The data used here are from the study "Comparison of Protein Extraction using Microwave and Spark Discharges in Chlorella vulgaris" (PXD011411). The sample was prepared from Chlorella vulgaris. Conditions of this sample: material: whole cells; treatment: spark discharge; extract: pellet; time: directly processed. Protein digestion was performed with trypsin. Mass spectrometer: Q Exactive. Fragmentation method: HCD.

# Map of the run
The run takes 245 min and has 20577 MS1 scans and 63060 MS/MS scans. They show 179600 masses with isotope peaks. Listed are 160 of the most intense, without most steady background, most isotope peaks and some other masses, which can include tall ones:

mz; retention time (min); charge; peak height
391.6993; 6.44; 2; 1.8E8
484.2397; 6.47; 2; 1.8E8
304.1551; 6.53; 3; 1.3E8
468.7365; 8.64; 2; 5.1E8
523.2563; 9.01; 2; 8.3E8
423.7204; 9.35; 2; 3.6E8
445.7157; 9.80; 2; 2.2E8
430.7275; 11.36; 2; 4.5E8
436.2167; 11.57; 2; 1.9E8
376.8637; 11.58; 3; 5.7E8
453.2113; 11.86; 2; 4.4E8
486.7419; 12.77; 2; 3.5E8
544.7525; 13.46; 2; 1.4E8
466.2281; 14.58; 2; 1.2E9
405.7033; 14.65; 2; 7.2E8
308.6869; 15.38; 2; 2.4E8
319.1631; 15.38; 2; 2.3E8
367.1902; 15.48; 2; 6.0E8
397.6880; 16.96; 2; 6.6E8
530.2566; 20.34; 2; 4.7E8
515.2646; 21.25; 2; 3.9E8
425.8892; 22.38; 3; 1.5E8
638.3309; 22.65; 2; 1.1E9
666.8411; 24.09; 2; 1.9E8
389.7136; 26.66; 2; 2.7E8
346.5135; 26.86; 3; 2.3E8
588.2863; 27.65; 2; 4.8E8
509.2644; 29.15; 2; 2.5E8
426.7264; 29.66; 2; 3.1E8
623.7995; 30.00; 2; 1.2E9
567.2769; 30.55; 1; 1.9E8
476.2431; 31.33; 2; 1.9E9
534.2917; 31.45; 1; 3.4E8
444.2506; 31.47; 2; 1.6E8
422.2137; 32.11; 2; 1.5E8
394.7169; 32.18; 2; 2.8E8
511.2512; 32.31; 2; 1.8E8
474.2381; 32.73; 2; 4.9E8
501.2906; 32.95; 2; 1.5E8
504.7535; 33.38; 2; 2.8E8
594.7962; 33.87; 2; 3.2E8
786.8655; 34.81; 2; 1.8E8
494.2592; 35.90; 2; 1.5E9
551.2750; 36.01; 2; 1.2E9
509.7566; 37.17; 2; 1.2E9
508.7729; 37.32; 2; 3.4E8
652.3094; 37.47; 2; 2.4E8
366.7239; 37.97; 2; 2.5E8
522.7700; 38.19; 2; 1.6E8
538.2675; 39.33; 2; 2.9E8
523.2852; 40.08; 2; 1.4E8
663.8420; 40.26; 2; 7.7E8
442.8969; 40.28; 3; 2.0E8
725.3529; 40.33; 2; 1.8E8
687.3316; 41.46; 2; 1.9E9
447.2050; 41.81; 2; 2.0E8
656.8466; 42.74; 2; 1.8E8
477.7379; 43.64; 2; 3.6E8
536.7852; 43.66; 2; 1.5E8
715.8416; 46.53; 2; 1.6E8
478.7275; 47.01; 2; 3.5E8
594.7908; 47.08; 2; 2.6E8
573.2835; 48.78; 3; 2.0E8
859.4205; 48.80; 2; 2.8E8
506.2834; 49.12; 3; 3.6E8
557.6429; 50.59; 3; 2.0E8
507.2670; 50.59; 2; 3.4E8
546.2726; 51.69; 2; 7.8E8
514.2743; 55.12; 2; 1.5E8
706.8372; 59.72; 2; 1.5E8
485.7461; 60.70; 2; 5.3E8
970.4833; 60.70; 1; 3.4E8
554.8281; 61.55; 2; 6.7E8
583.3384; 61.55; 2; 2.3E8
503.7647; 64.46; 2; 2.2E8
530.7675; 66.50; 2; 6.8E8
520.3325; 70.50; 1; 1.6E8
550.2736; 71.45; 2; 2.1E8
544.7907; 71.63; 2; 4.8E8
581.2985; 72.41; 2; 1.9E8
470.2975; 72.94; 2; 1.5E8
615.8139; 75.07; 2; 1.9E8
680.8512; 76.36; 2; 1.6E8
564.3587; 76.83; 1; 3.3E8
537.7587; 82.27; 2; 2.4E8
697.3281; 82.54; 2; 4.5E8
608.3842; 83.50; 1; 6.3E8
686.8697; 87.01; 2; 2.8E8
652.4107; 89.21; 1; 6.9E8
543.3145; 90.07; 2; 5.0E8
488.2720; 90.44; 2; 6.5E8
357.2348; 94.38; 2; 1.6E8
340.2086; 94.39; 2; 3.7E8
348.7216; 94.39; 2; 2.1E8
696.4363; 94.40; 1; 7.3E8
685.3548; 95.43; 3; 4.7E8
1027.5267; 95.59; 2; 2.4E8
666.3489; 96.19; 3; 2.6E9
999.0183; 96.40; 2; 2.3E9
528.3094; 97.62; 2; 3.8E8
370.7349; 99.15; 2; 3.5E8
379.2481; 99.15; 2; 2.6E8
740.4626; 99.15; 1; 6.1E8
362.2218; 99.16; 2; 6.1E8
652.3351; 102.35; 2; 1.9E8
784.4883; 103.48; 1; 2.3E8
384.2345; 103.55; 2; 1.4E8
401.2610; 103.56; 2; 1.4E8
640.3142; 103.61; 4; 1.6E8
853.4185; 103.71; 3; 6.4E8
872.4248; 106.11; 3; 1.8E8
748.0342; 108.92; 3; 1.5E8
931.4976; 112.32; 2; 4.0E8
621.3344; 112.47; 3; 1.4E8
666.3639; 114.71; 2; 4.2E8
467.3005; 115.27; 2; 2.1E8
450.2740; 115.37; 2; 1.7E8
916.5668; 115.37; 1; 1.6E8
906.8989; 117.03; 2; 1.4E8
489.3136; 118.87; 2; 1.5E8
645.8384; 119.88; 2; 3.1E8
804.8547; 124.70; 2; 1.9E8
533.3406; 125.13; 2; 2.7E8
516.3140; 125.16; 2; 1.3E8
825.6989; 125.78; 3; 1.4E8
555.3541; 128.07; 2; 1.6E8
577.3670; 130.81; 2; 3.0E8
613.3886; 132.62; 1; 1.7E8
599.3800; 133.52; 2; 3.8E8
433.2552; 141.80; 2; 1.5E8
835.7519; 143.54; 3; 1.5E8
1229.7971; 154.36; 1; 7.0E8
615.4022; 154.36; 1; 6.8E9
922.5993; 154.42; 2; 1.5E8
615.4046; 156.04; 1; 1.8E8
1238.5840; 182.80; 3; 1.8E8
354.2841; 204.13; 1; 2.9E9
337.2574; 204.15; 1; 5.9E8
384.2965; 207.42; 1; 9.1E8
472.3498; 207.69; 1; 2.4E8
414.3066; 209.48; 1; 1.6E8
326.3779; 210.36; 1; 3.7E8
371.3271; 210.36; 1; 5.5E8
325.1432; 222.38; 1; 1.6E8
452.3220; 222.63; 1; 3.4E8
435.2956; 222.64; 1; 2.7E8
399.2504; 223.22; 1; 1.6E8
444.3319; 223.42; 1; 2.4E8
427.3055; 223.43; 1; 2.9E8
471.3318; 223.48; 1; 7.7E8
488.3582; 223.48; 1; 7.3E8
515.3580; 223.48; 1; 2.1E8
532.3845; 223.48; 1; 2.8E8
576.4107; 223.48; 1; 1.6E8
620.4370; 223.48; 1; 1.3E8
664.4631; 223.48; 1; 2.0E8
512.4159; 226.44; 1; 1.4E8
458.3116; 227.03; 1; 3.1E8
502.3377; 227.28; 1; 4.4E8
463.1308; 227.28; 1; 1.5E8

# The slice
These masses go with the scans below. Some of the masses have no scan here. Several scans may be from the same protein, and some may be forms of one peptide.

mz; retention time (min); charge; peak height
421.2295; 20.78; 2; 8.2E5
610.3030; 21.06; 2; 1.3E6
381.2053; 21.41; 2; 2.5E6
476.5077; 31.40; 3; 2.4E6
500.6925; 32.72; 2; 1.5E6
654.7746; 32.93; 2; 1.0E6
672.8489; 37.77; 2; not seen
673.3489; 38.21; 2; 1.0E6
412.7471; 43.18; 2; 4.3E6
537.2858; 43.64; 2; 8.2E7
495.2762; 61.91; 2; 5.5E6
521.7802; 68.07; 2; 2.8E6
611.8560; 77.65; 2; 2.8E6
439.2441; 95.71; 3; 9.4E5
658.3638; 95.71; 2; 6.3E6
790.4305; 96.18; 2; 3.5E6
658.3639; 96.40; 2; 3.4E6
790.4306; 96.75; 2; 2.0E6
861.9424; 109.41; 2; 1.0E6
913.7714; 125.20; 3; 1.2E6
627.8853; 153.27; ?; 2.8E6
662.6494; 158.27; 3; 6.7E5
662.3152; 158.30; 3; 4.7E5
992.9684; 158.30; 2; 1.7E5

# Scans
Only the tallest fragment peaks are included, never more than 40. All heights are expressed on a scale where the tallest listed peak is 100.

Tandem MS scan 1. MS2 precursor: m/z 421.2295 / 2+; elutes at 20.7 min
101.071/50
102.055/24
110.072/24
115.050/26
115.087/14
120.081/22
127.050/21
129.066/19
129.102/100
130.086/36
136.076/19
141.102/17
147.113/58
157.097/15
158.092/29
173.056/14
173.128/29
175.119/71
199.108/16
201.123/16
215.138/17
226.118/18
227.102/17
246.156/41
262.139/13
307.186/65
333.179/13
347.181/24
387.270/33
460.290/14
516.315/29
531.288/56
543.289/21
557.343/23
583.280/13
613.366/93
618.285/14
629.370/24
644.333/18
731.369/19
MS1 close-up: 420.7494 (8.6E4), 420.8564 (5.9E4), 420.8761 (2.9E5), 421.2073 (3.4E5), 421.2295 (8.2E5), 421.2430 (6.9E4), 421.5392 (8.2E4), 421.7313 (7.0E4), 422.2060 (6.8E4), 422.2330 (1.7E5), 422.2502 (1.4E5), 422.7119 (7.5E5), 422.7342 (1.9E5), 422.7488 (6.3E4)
Plausible peptides:
#1 GGNPELVR [98%]
Ion assignments:
- y1, 175.119
- y3, 387.270
- y4, 516.315
- y5, 613.366
- y5 2+, 307.186
- b2, 115.050
- y1-NH3, 158.092
- imm(E), 102.055

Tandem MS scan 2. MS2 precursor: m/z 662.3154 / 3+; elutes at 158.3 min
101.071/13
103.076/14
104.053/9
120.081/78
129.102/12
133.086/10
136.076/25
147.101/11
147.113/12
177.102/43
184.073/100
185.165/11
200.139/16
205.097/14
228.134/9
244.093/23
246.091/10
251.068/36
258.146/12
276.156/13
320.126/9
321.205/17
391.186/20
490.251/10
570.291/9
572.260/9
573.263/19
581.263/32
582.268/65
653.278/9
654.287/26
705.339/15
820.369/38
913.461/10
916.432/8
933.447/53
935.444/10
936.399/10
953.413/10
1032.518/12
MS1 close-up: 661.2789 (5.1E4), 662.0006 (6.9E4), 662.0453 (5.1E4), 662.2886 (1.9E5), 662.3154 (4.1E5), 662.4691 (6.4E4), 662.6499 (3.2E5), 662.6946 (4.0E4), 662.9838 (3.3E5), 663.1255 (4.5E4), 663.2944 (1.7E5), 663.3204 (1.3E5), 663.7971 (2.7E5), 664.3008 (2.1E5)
Plausible peptides:
#1 GFDQFMNIVLDNTVDEK [99%]
Ion assignments:
- y1, 147.113
- y2, 276.156
- y3, 391.186
- y4, 490.251
- y6, 705.339
- y7, 820.369
- y8, 933.447
- y9, 1032.518
- b2, 205.097
- b3, 320.126
- b8, 953.413
- y1-H2O, 129.102
- y2-H2O, 258.146
- y8-NH3, 916.432
- b8-NH3, 936.399
- a2, 177.102
- int. NI-CO, 200.139
- int. NI, 228.134
- int. DQ, 244.093
- int. MN, 246.091
- imm(Q), 101.071
- imm(M), 104.053
- imm(F), 120.081

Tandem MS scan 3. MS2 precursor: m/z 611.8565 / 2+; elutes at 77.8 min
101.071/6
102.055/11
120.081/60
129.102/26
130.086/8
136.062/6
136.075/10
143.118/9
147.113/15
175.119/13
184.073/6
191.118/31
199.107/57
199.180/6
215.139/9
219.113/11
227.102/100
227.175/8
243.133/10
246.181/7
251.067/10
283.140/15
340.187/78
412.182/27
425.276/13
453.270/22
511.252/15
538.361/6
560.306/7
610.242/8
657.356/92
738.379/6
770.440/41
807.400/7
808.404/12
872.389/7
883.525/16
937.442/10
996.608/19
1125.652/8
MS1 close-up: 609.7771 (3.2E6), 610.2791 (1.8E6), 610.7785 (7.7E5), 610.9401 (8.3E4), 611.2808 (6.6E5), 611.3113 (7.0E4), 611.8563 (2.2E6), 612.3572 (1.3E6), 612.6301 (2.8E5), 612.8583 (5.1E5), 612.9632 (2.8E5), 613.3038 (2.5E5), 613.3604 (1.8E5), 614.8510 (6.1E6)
Plausible peptides:
#1 PELILPGQEVK [99%]
Ion assignments:
- y1, 147.113
- y2, 246.181
- y5, 560.306
- y6, 657.356
- y7, 770.440
- y8, 883.525
- y9, 996.608
- y10, 1125.652
- b2, 227.102
- b3, 340.187
- b4, 453.270
- y1-H2O, 129.102
- y1-NH3, 130.086
- a2, 199.107
- a4, 425.276
- int. LI-CO, 199.180
- int. EL-CO, 215.139
- int. LI, 227.175
- int. EL, 243.133
- int. PGQ, 283.140
- int. PGQE, 412.182
- int. PGQEV, 511.252
- imm(Q), 101.071
- imm(E), 102.055

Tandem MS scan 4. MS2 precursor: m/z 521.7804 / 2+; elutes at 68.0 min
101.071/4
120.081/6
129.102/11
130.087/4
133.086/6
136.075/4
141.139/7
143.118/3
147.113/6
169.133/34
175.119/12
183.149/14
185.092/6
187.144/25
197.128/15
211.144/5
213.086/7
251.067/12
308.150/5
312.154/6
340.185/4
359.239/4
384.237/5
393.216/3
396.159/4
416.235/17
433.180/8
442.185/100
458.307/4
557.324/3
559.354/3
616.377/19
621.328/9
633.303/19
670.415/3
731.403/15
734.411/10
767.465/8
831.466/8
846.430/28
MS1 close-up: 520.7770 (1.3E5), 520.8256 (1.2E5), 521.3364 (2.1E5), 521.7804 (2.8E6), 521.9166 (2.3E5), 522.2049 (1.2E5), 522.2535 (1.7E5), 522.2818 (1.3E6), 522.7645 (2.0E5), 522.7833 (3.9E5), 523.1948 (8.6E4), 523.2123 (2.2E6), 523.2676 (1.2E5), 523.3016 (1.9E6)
Plausible peptides:
#1 [Delta:H(2)C(2)]-VADDGTVAIR [80%]
#2 other [20%]
Ion assignments:
- y1, 175.119
- y3, 359.239
- y4, 458.307
- y5, 559.354
- y6, 616.377
- y7, 731.403
- y8, 846.430
- b2, 197.128
- b3, 312.154
- a2, 169.133

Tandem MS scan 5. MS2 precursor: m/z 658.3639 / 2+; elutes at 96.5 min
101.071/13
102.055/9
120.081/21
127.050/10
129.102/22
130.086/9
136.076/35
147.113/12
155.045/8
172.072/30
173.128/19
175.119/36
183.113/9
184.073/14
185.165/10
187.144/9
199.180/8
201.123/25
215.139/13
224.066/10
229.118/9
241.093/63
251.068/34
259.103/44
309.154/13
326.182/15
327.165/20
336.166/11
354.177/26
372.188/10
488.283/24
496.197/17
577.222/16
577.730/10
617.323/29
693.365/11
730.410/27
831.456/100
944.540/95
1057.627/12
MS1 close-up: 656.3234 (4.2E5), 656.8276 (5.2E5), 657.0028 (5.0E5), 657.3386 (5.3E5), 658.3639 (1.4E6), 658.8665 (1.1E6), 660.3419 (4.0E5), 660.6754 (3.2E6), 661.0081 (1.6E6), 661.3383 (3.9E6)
Plausible peptides:
#1 GNSIITIEALER [99%]
Ion assignments:
- y1, 175.119
- y4, 488.283
- y5, 617.323
- y6, 730.410
- y7, 831.456
- y8, 944.540
- y9, 1057.627
- b2, 172.072
- b3, 259.103
- b4, 372.188
- b2-NH3, 155.045
- b3-H2O, 241.093
- b4-H2O, 354.177
- int. SI-CO, 173.128
- int. SI-H2O, 183.113
- int. IT-CO, 187.144
- int. SI, 201.123
- int. IT, 215.139
- imm(E), 102.055

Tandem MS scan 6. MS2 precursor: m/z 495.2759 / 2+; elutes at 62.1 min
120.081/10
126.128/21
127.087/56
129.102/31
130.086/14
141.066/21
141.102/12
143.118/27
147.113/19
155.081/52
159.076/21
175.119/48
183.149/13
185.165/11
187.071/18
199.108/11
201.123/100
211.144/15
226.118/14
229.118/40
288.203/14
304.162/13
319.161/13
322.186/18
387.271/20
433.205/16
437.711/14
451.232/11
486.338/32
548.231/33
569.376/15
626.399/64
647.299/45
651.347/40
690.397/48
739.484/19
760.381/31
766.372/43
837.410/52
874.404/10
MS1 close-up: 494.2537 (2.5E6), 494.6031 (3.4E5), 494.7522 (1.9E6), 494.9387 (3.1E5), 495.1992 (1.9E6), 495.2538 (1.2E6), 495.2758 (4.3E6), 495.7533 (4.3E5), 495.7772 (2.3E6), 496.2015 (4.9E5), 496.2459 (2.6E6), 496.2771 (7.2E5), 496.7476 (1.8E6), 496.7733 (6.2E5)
Plausible peptides:
#1 ADLGM[Oxidation]VVIR [99%]
Ion assignments:
- y1, 175.119
- y2, 288.203
- y3, 387.271
- y4, 486.338
- y6, 690.397
- b2, 187.071
- y5-CH4SO, 569.376
- y6-CH4SO, 626.399
- y7-CH4SO, 739.484
- a2, 159.076

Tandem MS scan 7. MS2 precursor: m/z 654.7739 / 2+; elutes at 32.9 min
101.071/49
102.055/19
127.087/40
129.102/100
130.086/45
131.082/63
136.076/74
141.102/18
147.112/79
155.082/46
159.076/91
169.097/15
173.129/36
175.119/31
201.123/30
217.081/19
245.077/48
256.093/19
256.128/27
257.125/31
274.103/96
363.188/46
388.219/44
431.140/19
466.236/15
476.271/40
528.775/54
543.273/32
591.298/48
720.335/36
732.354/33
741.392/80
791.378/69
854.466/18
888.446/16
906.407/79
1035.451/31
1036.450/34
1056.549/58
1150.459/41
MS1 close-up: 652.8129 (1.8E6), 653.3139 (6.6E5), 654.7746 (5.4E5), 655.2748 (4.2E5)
Plausible peptides:
#1 TGDEDAEDLSEK [99%]
Ion assignments:
- y1, 147.112
- y3, 363.188
- y4, 476.271
- y5, 591.298
- y6, 720.335
- y7, 791.378
- y8, 906.407
- y9, 1035.451
- b2, 159.076
- b3, 274.103
- y1-H2O, 129.102
- y1-NH3, 130.086
- b3-H2O, 256.093
- a2, 131.082
- int. LS-CO, 173.129
- int. LS, 201.123
- int. SE, 217.081
- int. DE, 245.077
- int. DEDA, 431.140
- imm(E), 102.055
- y9 isotope, 1036.450

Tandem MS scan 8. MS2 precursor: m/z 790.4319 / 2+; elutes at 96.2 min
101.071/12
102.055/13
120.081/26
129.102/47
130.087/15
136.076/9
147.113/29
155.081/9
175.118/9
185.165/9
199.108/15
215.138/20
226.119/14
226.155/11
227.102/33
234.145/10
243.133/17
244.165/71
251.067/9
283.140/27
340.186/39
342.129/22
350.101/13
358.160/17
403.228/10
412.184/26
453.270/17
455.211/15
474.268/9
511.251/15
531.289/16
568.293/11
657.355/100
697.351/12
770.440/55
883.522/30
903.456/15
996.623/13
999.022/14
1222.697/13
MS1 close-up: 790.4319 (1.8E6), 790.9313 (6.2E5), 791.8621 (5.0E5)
Relative to scan 3, this peptide measures about 357.15 Da heavier. Shared peaks include scan 3's y1, y6, y7 and y8.
Plausible peptides:
#1 IEDPELILPGQEVK [99%]
Ion assignments:
- y1, 147.113
- y6, 657.355
- y7, 770.440
- y8, 883.522
- y11, 1222.697
- b2, 243.133
- b3, 358.160
- b4, 455.211
- y1-H2O, 129.102
- y1-NH3, 130.087
- a2, 215.138
- int. PGQ, 283.140
- int. PEL, 340.186
- int. EDP, 342.129
- int. PGQE, 412.184
- int. PELI, 453.270
- int. PGQEV, 511.251
- imm(Q), 101.071
- imm(E), 102.055

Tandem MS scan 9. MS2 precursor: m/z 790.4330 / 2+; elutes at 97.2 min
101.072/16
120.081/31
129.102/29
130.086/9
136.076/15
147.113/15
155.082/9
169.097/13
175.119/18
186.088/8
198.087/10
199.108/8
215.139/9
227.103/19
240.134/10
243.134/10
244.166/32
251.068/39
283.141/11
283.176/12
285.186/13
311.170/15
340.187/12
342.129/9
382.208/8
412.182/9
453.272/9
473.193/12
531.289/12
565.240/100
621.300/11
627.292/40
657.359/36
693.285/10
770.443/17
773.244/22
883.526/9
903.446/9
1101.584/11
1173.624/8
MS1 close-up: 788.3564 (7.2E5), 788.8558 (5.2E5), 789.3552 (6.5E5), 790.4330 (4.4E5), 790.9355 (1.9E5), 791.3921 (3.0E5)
Same precursor as scan 8. Recurring here: scan 8's b2, y1, y6, y7 and y8.
Plausible peptides:
#1 IEDPELILPGQEVK [90%]
Ion assignments:
- y1, 147.113
- y6, 657.359
- y7, 770.443
- y8, 883.526
- b2, 243.134
- y1-H2O, 129.102
- y1-NH3, 130.086
- a2, 215.139
- imm(Q), 101.072

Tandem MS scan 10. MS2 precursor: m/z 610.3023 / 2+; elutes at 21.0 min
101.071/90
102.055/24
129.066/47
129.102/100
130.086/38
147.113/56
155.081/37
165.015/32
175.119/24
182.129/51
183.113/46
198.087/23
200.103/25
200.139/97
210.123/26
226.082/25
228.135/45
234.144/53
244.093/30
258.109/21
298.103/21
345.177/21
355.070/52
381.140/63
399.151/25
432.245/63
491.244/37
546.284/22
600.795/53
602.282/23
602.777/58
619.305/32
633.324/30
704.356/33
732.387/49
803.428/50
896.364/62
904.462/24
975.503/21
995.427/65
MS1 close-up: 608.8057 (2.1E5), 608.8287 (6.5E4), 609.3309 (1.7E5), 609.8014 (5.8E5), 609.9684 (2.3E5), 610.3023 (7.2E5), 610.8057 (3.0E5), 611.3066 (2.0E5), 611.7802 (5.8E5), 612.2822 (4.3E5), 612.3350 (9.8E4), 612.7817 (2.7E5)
Plausible peptides:
#1 QDATALQEQSK as its M+1 isotope [99%]
Ion assignments:
- y1, 147.113
- y2, 234.144
- y4, 491.244
- y5, 619.305
- y6, 732.387
- y7, 803.428
- y8, 904.462
- y9, 975.503
- b2, 244.093
- y1-H2O, 129.102
- y1-NH3, 130.086
- y3-NH3, 345.177
- y5-NH3, 602.282
- b2-H2O, 226.082
- b3-NH3, 298.103
- b4-NH3, 399.151
- a1, 101.071
- p-H2O 2+, 600.795
- imm(E), 102.055

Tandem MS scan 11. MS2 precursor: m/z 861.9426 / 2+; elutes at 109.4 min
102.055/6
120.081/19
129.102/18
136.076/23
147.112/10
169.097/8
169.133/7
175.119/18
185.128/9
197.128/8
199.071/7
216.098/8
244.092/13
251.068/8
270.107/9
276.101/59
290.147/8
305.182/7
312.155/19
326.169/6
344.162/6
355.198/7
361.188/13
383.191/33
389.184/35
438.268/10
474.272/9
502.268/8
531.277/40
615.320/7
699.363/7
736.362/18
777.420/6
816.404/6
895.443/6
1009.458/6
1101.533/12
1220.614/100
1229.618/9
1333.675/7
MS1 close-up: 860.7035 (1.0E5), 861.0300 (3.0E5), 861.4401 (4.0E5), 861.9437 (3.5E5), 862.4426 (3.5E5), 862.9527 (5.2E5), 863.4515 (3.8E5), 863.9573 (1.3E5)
Plausible peptides:
#1 AGM[Oxidation]IIPVEITVYEDR as its M+1 isotope [85%]
#2 other [15%]
Ion assignments:
- y1, 175.119
- y2, 290.147
- y7, 895.443
- y10, 1220.614
- b3, 276.101
- b4, 389.184
- b5, 502.268
- b5-CH4SO, 438.268
- a4, 361.188
- a5, 474.272
- int. PV-CO, 169.133
- int. PV, 197.128
- int. PVE, 326.169
- imm(E), 102.055
- imm(Y), 136.076

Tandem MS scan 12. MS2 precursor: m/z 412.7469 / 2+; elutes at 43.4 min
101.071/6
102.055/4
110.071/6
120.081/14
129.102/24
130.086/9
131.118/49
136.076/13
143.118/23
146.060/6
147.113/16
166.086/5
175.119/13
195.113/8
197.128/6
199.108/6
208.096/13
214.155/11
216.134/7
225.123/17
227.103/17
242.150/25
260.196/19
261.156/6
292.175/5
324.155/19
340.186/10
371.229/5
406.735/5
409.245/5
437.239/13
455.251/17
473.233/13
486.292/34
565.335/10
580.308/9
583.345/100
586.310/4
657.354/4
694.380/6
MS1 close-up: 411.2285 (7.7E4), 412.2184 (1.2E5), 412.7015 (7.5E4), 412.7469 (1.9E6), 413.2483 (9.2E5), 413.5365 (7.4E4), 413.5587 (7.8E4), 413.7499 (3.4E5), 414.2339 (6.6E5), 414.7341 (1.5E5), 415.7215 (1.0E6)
Plausible peptides:
#1 IQPPELK [70%]
#2 other [30%]
Ion assignments:
- y1, 147.113
- y2, 260.196
- y4, 486.292
- y5, 583.345
- y5 2+, 292.175
- b2, 242.150
- y1-H2O, 129.102
- y1-NH3, 130.086
- y3-H2O, 371.229
- y5-H2O, 565.335
- y6-NH3, 694.380
- b2-NH3, 225.123
- a2, 214.155
- int. PP, 195.113
- int. PE-CO, 199.108
- int. PE, 227.103
- int. PPE, 324.155
- int. PEL, 340.186
- int. PPEL, 437.239
- imm(Q), 101.071
- imm(E), 102.055

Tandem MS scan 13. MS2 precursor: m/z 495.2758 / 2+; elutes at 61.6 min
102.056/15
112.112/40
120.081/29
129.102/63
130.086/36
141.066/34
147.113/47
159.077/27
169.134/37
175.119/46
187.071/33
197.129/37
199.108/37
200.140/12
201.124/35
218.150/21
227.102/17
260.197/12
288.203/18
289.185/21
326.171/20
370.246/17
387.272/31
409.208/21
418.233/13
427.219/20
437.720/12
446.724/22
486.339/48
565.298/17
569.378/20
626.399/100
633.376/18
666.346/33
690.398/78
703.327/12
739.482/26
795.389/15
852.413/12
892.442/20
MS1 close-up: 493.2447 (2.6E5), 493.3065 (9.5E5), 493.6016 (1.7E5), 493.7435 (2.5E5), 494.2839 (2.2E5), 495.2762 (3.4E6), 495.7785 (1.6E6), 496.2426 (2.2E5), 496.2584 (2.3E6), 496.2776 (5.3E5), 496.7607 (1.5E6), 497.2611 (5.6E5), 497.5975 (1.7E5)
The same precursor as scan 6. Shared peaks include scan 6's b2, y1, y2, y3, y4 and y6.
Plausible peptides:
#1 ADLGM[Oxidation]VVIR [99%]
Ion assignments:
- y1, 175.119
- y2, 288.203
- y3, 387.272
- y4, 486.339
- y5, 633.376
- y6, 690.398
- b2, 187.071
- y3-NH3, 370.246
- y5-CH4SO, 569.378
- y6-CH4SO, 626.399
- y7-CH4SO, 739.482
- a2, 159.077

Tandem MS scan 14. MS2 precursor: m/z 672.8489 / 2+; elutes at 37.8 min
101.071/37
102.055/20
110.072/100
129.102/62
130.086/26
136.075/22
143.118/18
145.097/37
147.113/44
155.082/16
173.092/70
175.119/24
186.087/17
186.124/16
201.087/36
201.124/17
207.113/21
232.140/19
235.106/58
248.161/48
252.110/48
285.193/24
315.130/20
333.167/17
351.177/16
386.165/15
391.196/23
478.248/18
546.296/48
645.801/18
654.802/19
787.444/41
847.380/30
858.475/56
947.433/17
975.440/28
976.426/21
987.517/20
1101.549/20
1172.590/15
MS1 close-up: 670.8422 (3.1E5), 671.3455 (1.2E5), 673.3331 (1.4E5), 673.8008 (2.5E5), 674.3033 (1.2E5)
Plausible peptides:
#1 TAANEALQTNVGR [99%]
Ion assignments:
- y1, 175.119
- y2, 232.140
- y5, 546.296
- y7, 787.444
- y8, 858.475
- y9, 987.517
- y10, 1101.549
- y11, 1172.590
- b2, 173.092
- b2-H2O, 155.082
- a2, 145.097
- int. ANE, 315.130
- int. AANE, 386.165
- imm(Q), 101.071
- imm(E), 102.055

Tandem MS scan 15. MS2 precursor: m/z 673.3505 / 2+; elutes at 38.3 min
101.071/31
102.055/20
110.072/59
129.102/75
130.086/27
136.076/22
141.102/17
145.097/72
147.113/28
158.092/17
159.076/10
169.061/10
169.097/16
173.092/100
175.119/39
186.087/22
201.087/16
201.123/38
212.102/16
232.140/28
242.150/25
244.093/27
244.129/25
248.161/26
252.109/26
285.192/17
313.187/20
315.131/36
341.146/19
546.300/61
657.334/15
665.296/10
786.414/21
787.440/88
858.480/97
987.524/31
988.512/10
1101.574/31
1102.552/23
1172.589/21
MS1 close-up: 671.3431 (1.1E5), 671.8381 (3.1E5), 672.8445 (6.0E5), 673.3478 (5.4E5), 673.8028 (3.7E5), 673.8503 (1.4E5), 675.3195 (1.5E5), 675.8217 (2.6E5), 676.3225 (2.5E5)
Plausible peptides:
#1 TAANEALQTNVGR as its M+1 isotope [99%]
Ion assignments:
- y1, 175.119
- y2, 232.140
- y5, 546.300
- y7, 787.440
- y8, 858.480
- y9, 987.524
- y10, 1101.574
- y11, 1172.589
- b2, 173.092
- b3, 244.129
- y1-NH3, 158.092
- y6-NH3, 657.334
- b4-NH3, 341.146
- a2, 145.097
- int. AN, 186.087
- int. EA, 201.087
- int. LQ, 242.150
- int. NE, 244.093
- int. ALQ, 313.187
- int. ANE, 315.131
- imm(Q), 101.071
- imm(E), 102.055

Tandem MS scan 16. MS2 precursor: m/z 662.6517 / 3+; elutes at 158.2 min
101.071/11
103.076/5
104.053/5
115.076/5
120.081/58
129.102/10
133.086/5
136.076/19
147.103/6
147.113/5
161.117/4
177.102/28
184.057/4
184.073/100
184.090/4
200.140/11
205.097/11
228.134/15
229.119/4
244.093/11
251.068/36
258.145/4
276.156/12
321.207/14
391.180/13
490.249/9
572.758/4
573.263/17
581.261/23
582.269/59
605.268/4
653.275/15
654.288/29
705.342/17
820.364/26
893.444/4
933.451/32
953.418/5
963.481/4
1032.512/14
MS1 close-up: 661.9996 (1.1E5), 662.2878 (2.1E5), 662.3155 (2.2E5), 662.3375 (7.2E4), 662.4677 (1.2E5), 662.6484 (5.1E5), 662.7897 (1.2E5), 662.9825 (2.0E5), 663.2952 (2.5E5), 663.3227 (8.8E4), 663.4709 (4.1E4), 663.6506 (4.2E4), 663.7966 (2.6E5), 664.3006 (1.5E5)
Plausible peptides:
#1 GFDQFMNIVLDNTVDEK as its M+1 isotope [99%]
Ion assignments:
- y1, 147.113
- y2, 276.156
- y3, 391.180
- y4, 490.249
- y6, 705.342
- y7, 820.364
- y8, 933.451
- y9, 1032.512
- b2, 205.097
- b8, 953.418
- y1-H2O, 129.102
- y2-H2O, 258.145
- a2, 177.102
- imm(Q), 101.071
- imm(M), 104.053
- imm(F), 120.081

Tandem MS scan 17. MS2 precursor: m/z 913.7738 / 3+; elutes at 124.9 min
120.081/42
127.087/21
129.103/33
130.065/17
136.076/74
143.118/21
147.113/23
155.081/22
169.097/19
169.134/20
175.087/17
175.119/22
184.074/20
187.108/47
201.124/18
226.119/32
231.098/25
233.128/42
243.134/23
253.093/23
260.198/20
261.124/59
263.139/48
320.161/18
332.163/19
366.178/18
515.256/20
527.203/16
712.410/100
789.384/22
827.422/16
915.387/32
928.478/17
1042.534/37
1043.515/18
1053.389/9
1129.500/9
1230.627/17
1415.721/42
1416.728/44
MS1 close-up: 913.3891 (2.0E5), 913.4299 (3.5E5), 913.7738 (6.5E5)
Plausible peptides:
#1 M[Oxidation]DGDNLNNYVAVPYLNTDPAVQAAR as its M+2 isotope [90%]
Ion assignments:
- y1, 175.119
- y7, 712.410
- y8, 827.422
- y9, 928.478
- y10, 1042.534
- y13, 1415.721
- b9, 1053.389
- imm(Y), 136.076
- y13 isotope, 1416.728

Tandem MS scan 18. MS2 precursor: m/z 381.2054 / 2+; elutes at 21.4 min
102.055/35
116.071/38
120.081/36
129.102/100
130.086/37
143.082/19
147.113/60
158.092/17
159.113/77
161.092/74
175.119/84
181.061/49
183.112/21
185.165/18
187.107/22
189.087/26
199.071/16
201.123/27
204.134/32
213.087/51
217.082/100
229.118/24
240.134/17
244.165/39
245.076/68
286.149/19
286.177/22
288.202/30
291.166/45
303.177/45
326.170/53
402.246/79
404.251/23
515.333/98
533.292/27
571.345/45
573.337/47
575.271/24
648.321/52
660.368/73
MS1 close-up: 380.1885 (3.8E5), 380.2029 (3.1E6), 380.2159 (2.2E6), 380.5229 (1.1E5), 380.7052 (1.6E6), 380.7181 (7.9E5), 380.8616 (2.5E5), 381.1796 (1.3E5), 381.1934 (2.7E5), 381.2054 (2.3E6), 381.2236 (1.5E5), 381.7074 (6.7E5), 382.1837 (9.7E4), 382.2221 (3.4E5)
Plausible peptides:
#1 LDEISGK [98%]
Ion assignments:
- y1, 147.113
- y2, 204.134
- y3, 291.166
- y4, 404.251
- y5, 533.292
- y6, 648.321
- b2, 229.118
- y1-H2O, 129.102
- y1-NH3, 130.086
- y2-NH3, 187.107
- a2, 201.123
- imm(E), 102.055

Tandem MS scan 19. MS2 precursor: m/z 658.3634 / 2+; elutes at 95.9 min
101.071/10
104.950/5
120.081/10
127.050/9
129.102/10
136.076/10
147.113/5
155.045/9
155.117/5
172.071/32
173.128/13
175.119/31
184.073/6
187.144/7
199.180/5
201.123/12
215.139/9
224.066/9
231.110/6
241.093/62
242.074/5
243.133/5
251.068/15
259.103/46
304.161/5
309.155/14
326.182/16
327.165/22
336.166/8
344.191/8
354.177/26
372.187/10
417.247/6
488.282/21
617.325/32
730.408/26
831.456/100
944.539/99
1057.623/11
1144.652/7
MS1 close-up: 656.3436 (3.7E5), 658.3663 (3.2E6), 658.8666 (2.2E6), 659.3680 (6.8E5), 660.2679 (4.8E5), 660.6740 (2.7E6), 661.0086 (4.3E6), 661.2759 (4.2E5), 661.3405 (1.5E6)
Same precursor as scan 5. Recurring here: that scan's b4, y1, y4, y5, y6, y7, y8 and y9.
Plausible peptides:
#1 GNSIITIEALER [99%]
Ion assignments:
- y1, 175.119
- y2, 304.161
- y3, 417.247
- y4, 488.282
- y5, 617.325
- y6, 730.408
- y7, 831.456
- y8, 944.539
- y9, 1057.623
- y10, 1144.652
- b2, 172.071
- b3, 259.103
- b4, 372.187
- b2-NH3, 155.045
- b3-H2O, 241.093
- b3-NH3, 242.074
- b4-H2O, 354.177
- a3, 231.110
- a4, 344.191
- int. SI-CO, 173.128
- int. IT-CO, 187.144
- int. SI, 201.123
- int. IT, 215.139
- int. IE, 243.133

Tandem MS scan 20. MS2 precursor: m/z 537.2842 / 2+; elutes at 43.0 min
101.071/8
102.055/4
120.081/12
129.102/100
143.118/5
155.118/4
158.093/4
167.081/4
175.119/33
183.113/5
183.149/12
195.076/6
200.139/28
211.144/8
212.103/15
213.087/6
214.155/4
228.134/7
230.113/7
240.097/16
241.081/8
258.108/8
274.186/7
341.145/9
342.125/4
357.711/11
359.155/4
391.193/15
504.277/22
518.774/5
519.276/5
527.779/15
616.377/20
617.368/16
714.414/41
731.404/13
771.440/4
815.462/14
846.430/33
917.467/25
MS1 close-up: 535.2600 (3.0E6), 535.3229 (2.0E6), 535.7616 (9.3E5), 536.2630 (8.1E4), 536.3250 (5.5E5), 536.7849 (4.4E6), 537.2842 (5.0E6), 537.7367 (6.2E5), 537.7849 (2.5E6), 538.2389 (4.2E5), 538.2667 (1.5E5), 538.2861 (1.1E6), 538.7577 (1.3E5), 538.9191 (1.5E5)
Plausible peptides:
#1 [Carbamidomethyl]-VADDGTVAIR [85%]
#2 other [15%]
Ion assignments:
- y1, 175.119
- y6, 616.377
- y7, 731.404
- y8, 846.430
- y9, 917.467
- b2, 228.134
- y1-NH3, 158.093
- a1, 129.102
- a2, 200.139
Looks chimeric with: QETPLITDR/2 at m/z 536.79, with b2 258.108, b3 359.155, y3 391.193, y4 504.277, y6 714.414, y7 815.462

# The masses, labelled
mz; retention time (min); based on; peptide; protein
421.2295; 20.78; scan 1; GGNPELVR; serine--tRNA ligase (A0A9D4TU68)
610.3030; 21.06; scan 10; QDATALQEQSK as its M+1 isotope; serine--tRNA ligase (A0A9D4TU68)
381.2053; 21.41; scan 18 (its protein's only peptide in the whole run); LDEISGK; Uncharacterized protein (A0A9D4TGX0) (rests on one peptide)
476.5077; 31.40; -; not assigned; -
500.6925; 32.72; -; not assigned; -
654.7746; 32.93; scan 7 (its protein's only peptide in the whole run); TGDEDAEDLSEK; Uncharacterized protein (A0A9D4YV73) (rests on one peptide)
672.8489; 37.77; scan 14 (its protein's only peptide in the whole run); TAANEALQTNVGR; eIF-4F 25 kDa subunit (A0A9D4YWQ3) (rests on one peptide)
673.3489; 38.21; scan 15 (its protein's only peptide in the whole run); TAANEALQTNVGR as its M+1 isotope; eIF-4F 25 kDa subunit (A0A9D4YWQ3) (rests on one peptide)
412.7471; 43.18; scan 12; IQPPELK (uncertain); Small nuclear ribonucleoprotein G (A0A9D4TQX2), if the peptide is right
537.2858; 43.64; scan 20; [Carbamidomethyl]-VADDGTVAIR; Uncharacterized protein (A0A9D4YZD9)
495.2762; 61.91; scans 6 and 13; ADLGM[Oxidation]VVIR; Small nuclear ribonucleoprotein G (A0A9D4TQX2)
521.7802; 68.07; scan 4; [Delta:H(2)C(2)]-VADDGTVAIR (uncertain); Uncharacterized protein (A0A9D4YZD9), if the peptide is right
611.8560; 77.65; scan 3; PELILPGQEVK; Uncharacterized protein (A0A9D4YZD9)
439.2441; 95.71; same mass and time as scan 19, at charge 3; GNSIITIEALER; Small nuclear ribonucleoprotein G (A0A9D4TQX2)
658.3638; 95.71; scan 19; GNSIITIEALER; Small nuclear ribonucleoprotein G (A0A9D4TQX2)
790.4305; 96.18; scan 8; IEDPELILPGQEVK; Uncharacterized protein (A0A9D4YZD9)
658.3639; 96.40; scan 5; GNSIITIEALER; Small nuclear ribonucleoprotein G (A0A9D4TQX2)
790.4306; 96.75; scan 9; IEDPELILPGQEVK; Uncharacterized protein (A0A9D4YZD9)
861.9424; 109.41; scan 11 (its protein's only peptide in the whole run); AGM[Oxidation]IIPVEITVYEDR as its M+1 isotope; Large ribosomal subunit protein uL11c (A0A9D4TQL4) (rests on one peptide)
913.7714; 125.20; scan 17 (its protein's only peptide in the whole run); M[Oxidation]DGDNLNNYVAVPYLNTDPAVQAAR as its M+2 isotope; Uncharacterized protein (A0A9D4YV73) (rests on one peptide)
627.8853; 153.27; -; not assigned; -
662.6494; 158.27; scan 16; GFDQFMNIVLDNTVDEK as its M+1 isotope; Small nuclear ribonucleoprotein G (A0A9D4TQX2)
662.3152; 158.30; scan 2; GFDQFMNIVLDNTVDEK; Small nuclear ribonucleoprotein G (A0A9D4TQX2)
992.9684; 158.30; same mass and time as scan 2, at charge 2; GFDQFMNIVLDNTVDEK; Small nuclear ribonucleoprotein G (A0A9D4TQX2)

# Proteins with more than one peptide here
- Scans 1 and 10: 2 peptides of serine--tRNA ligase (D9Q98_002864, A0A9D4TU68). These scans cover residues 12-19 and 71-81 of its 473 residues.
- Scans 2, 5, 6, 13, 16 and 19: 3 peptides of Small nuclear ribonucleoprotein G (D9Q98_003893, A0A9D4TQX2). These scans cover residues 33-49 and 52-72 of its 78 residues. Scan 12 may belong here too.
- Scans 3, 8, 9 and 20: 3 peptides of Uncharacterized protein (D9Q98_003391, A0A9D4YZD9). These scans cover residues 183-192 and 283-296 of its 298 residues. Scan 4 may belong here too.
- Scans 7 and 17: 2 peptides of Uncharacterized protein (D9Q98_006425, A0A9D4YV73). These scans cover residues 25-36 and 289-313 of its 355 residues.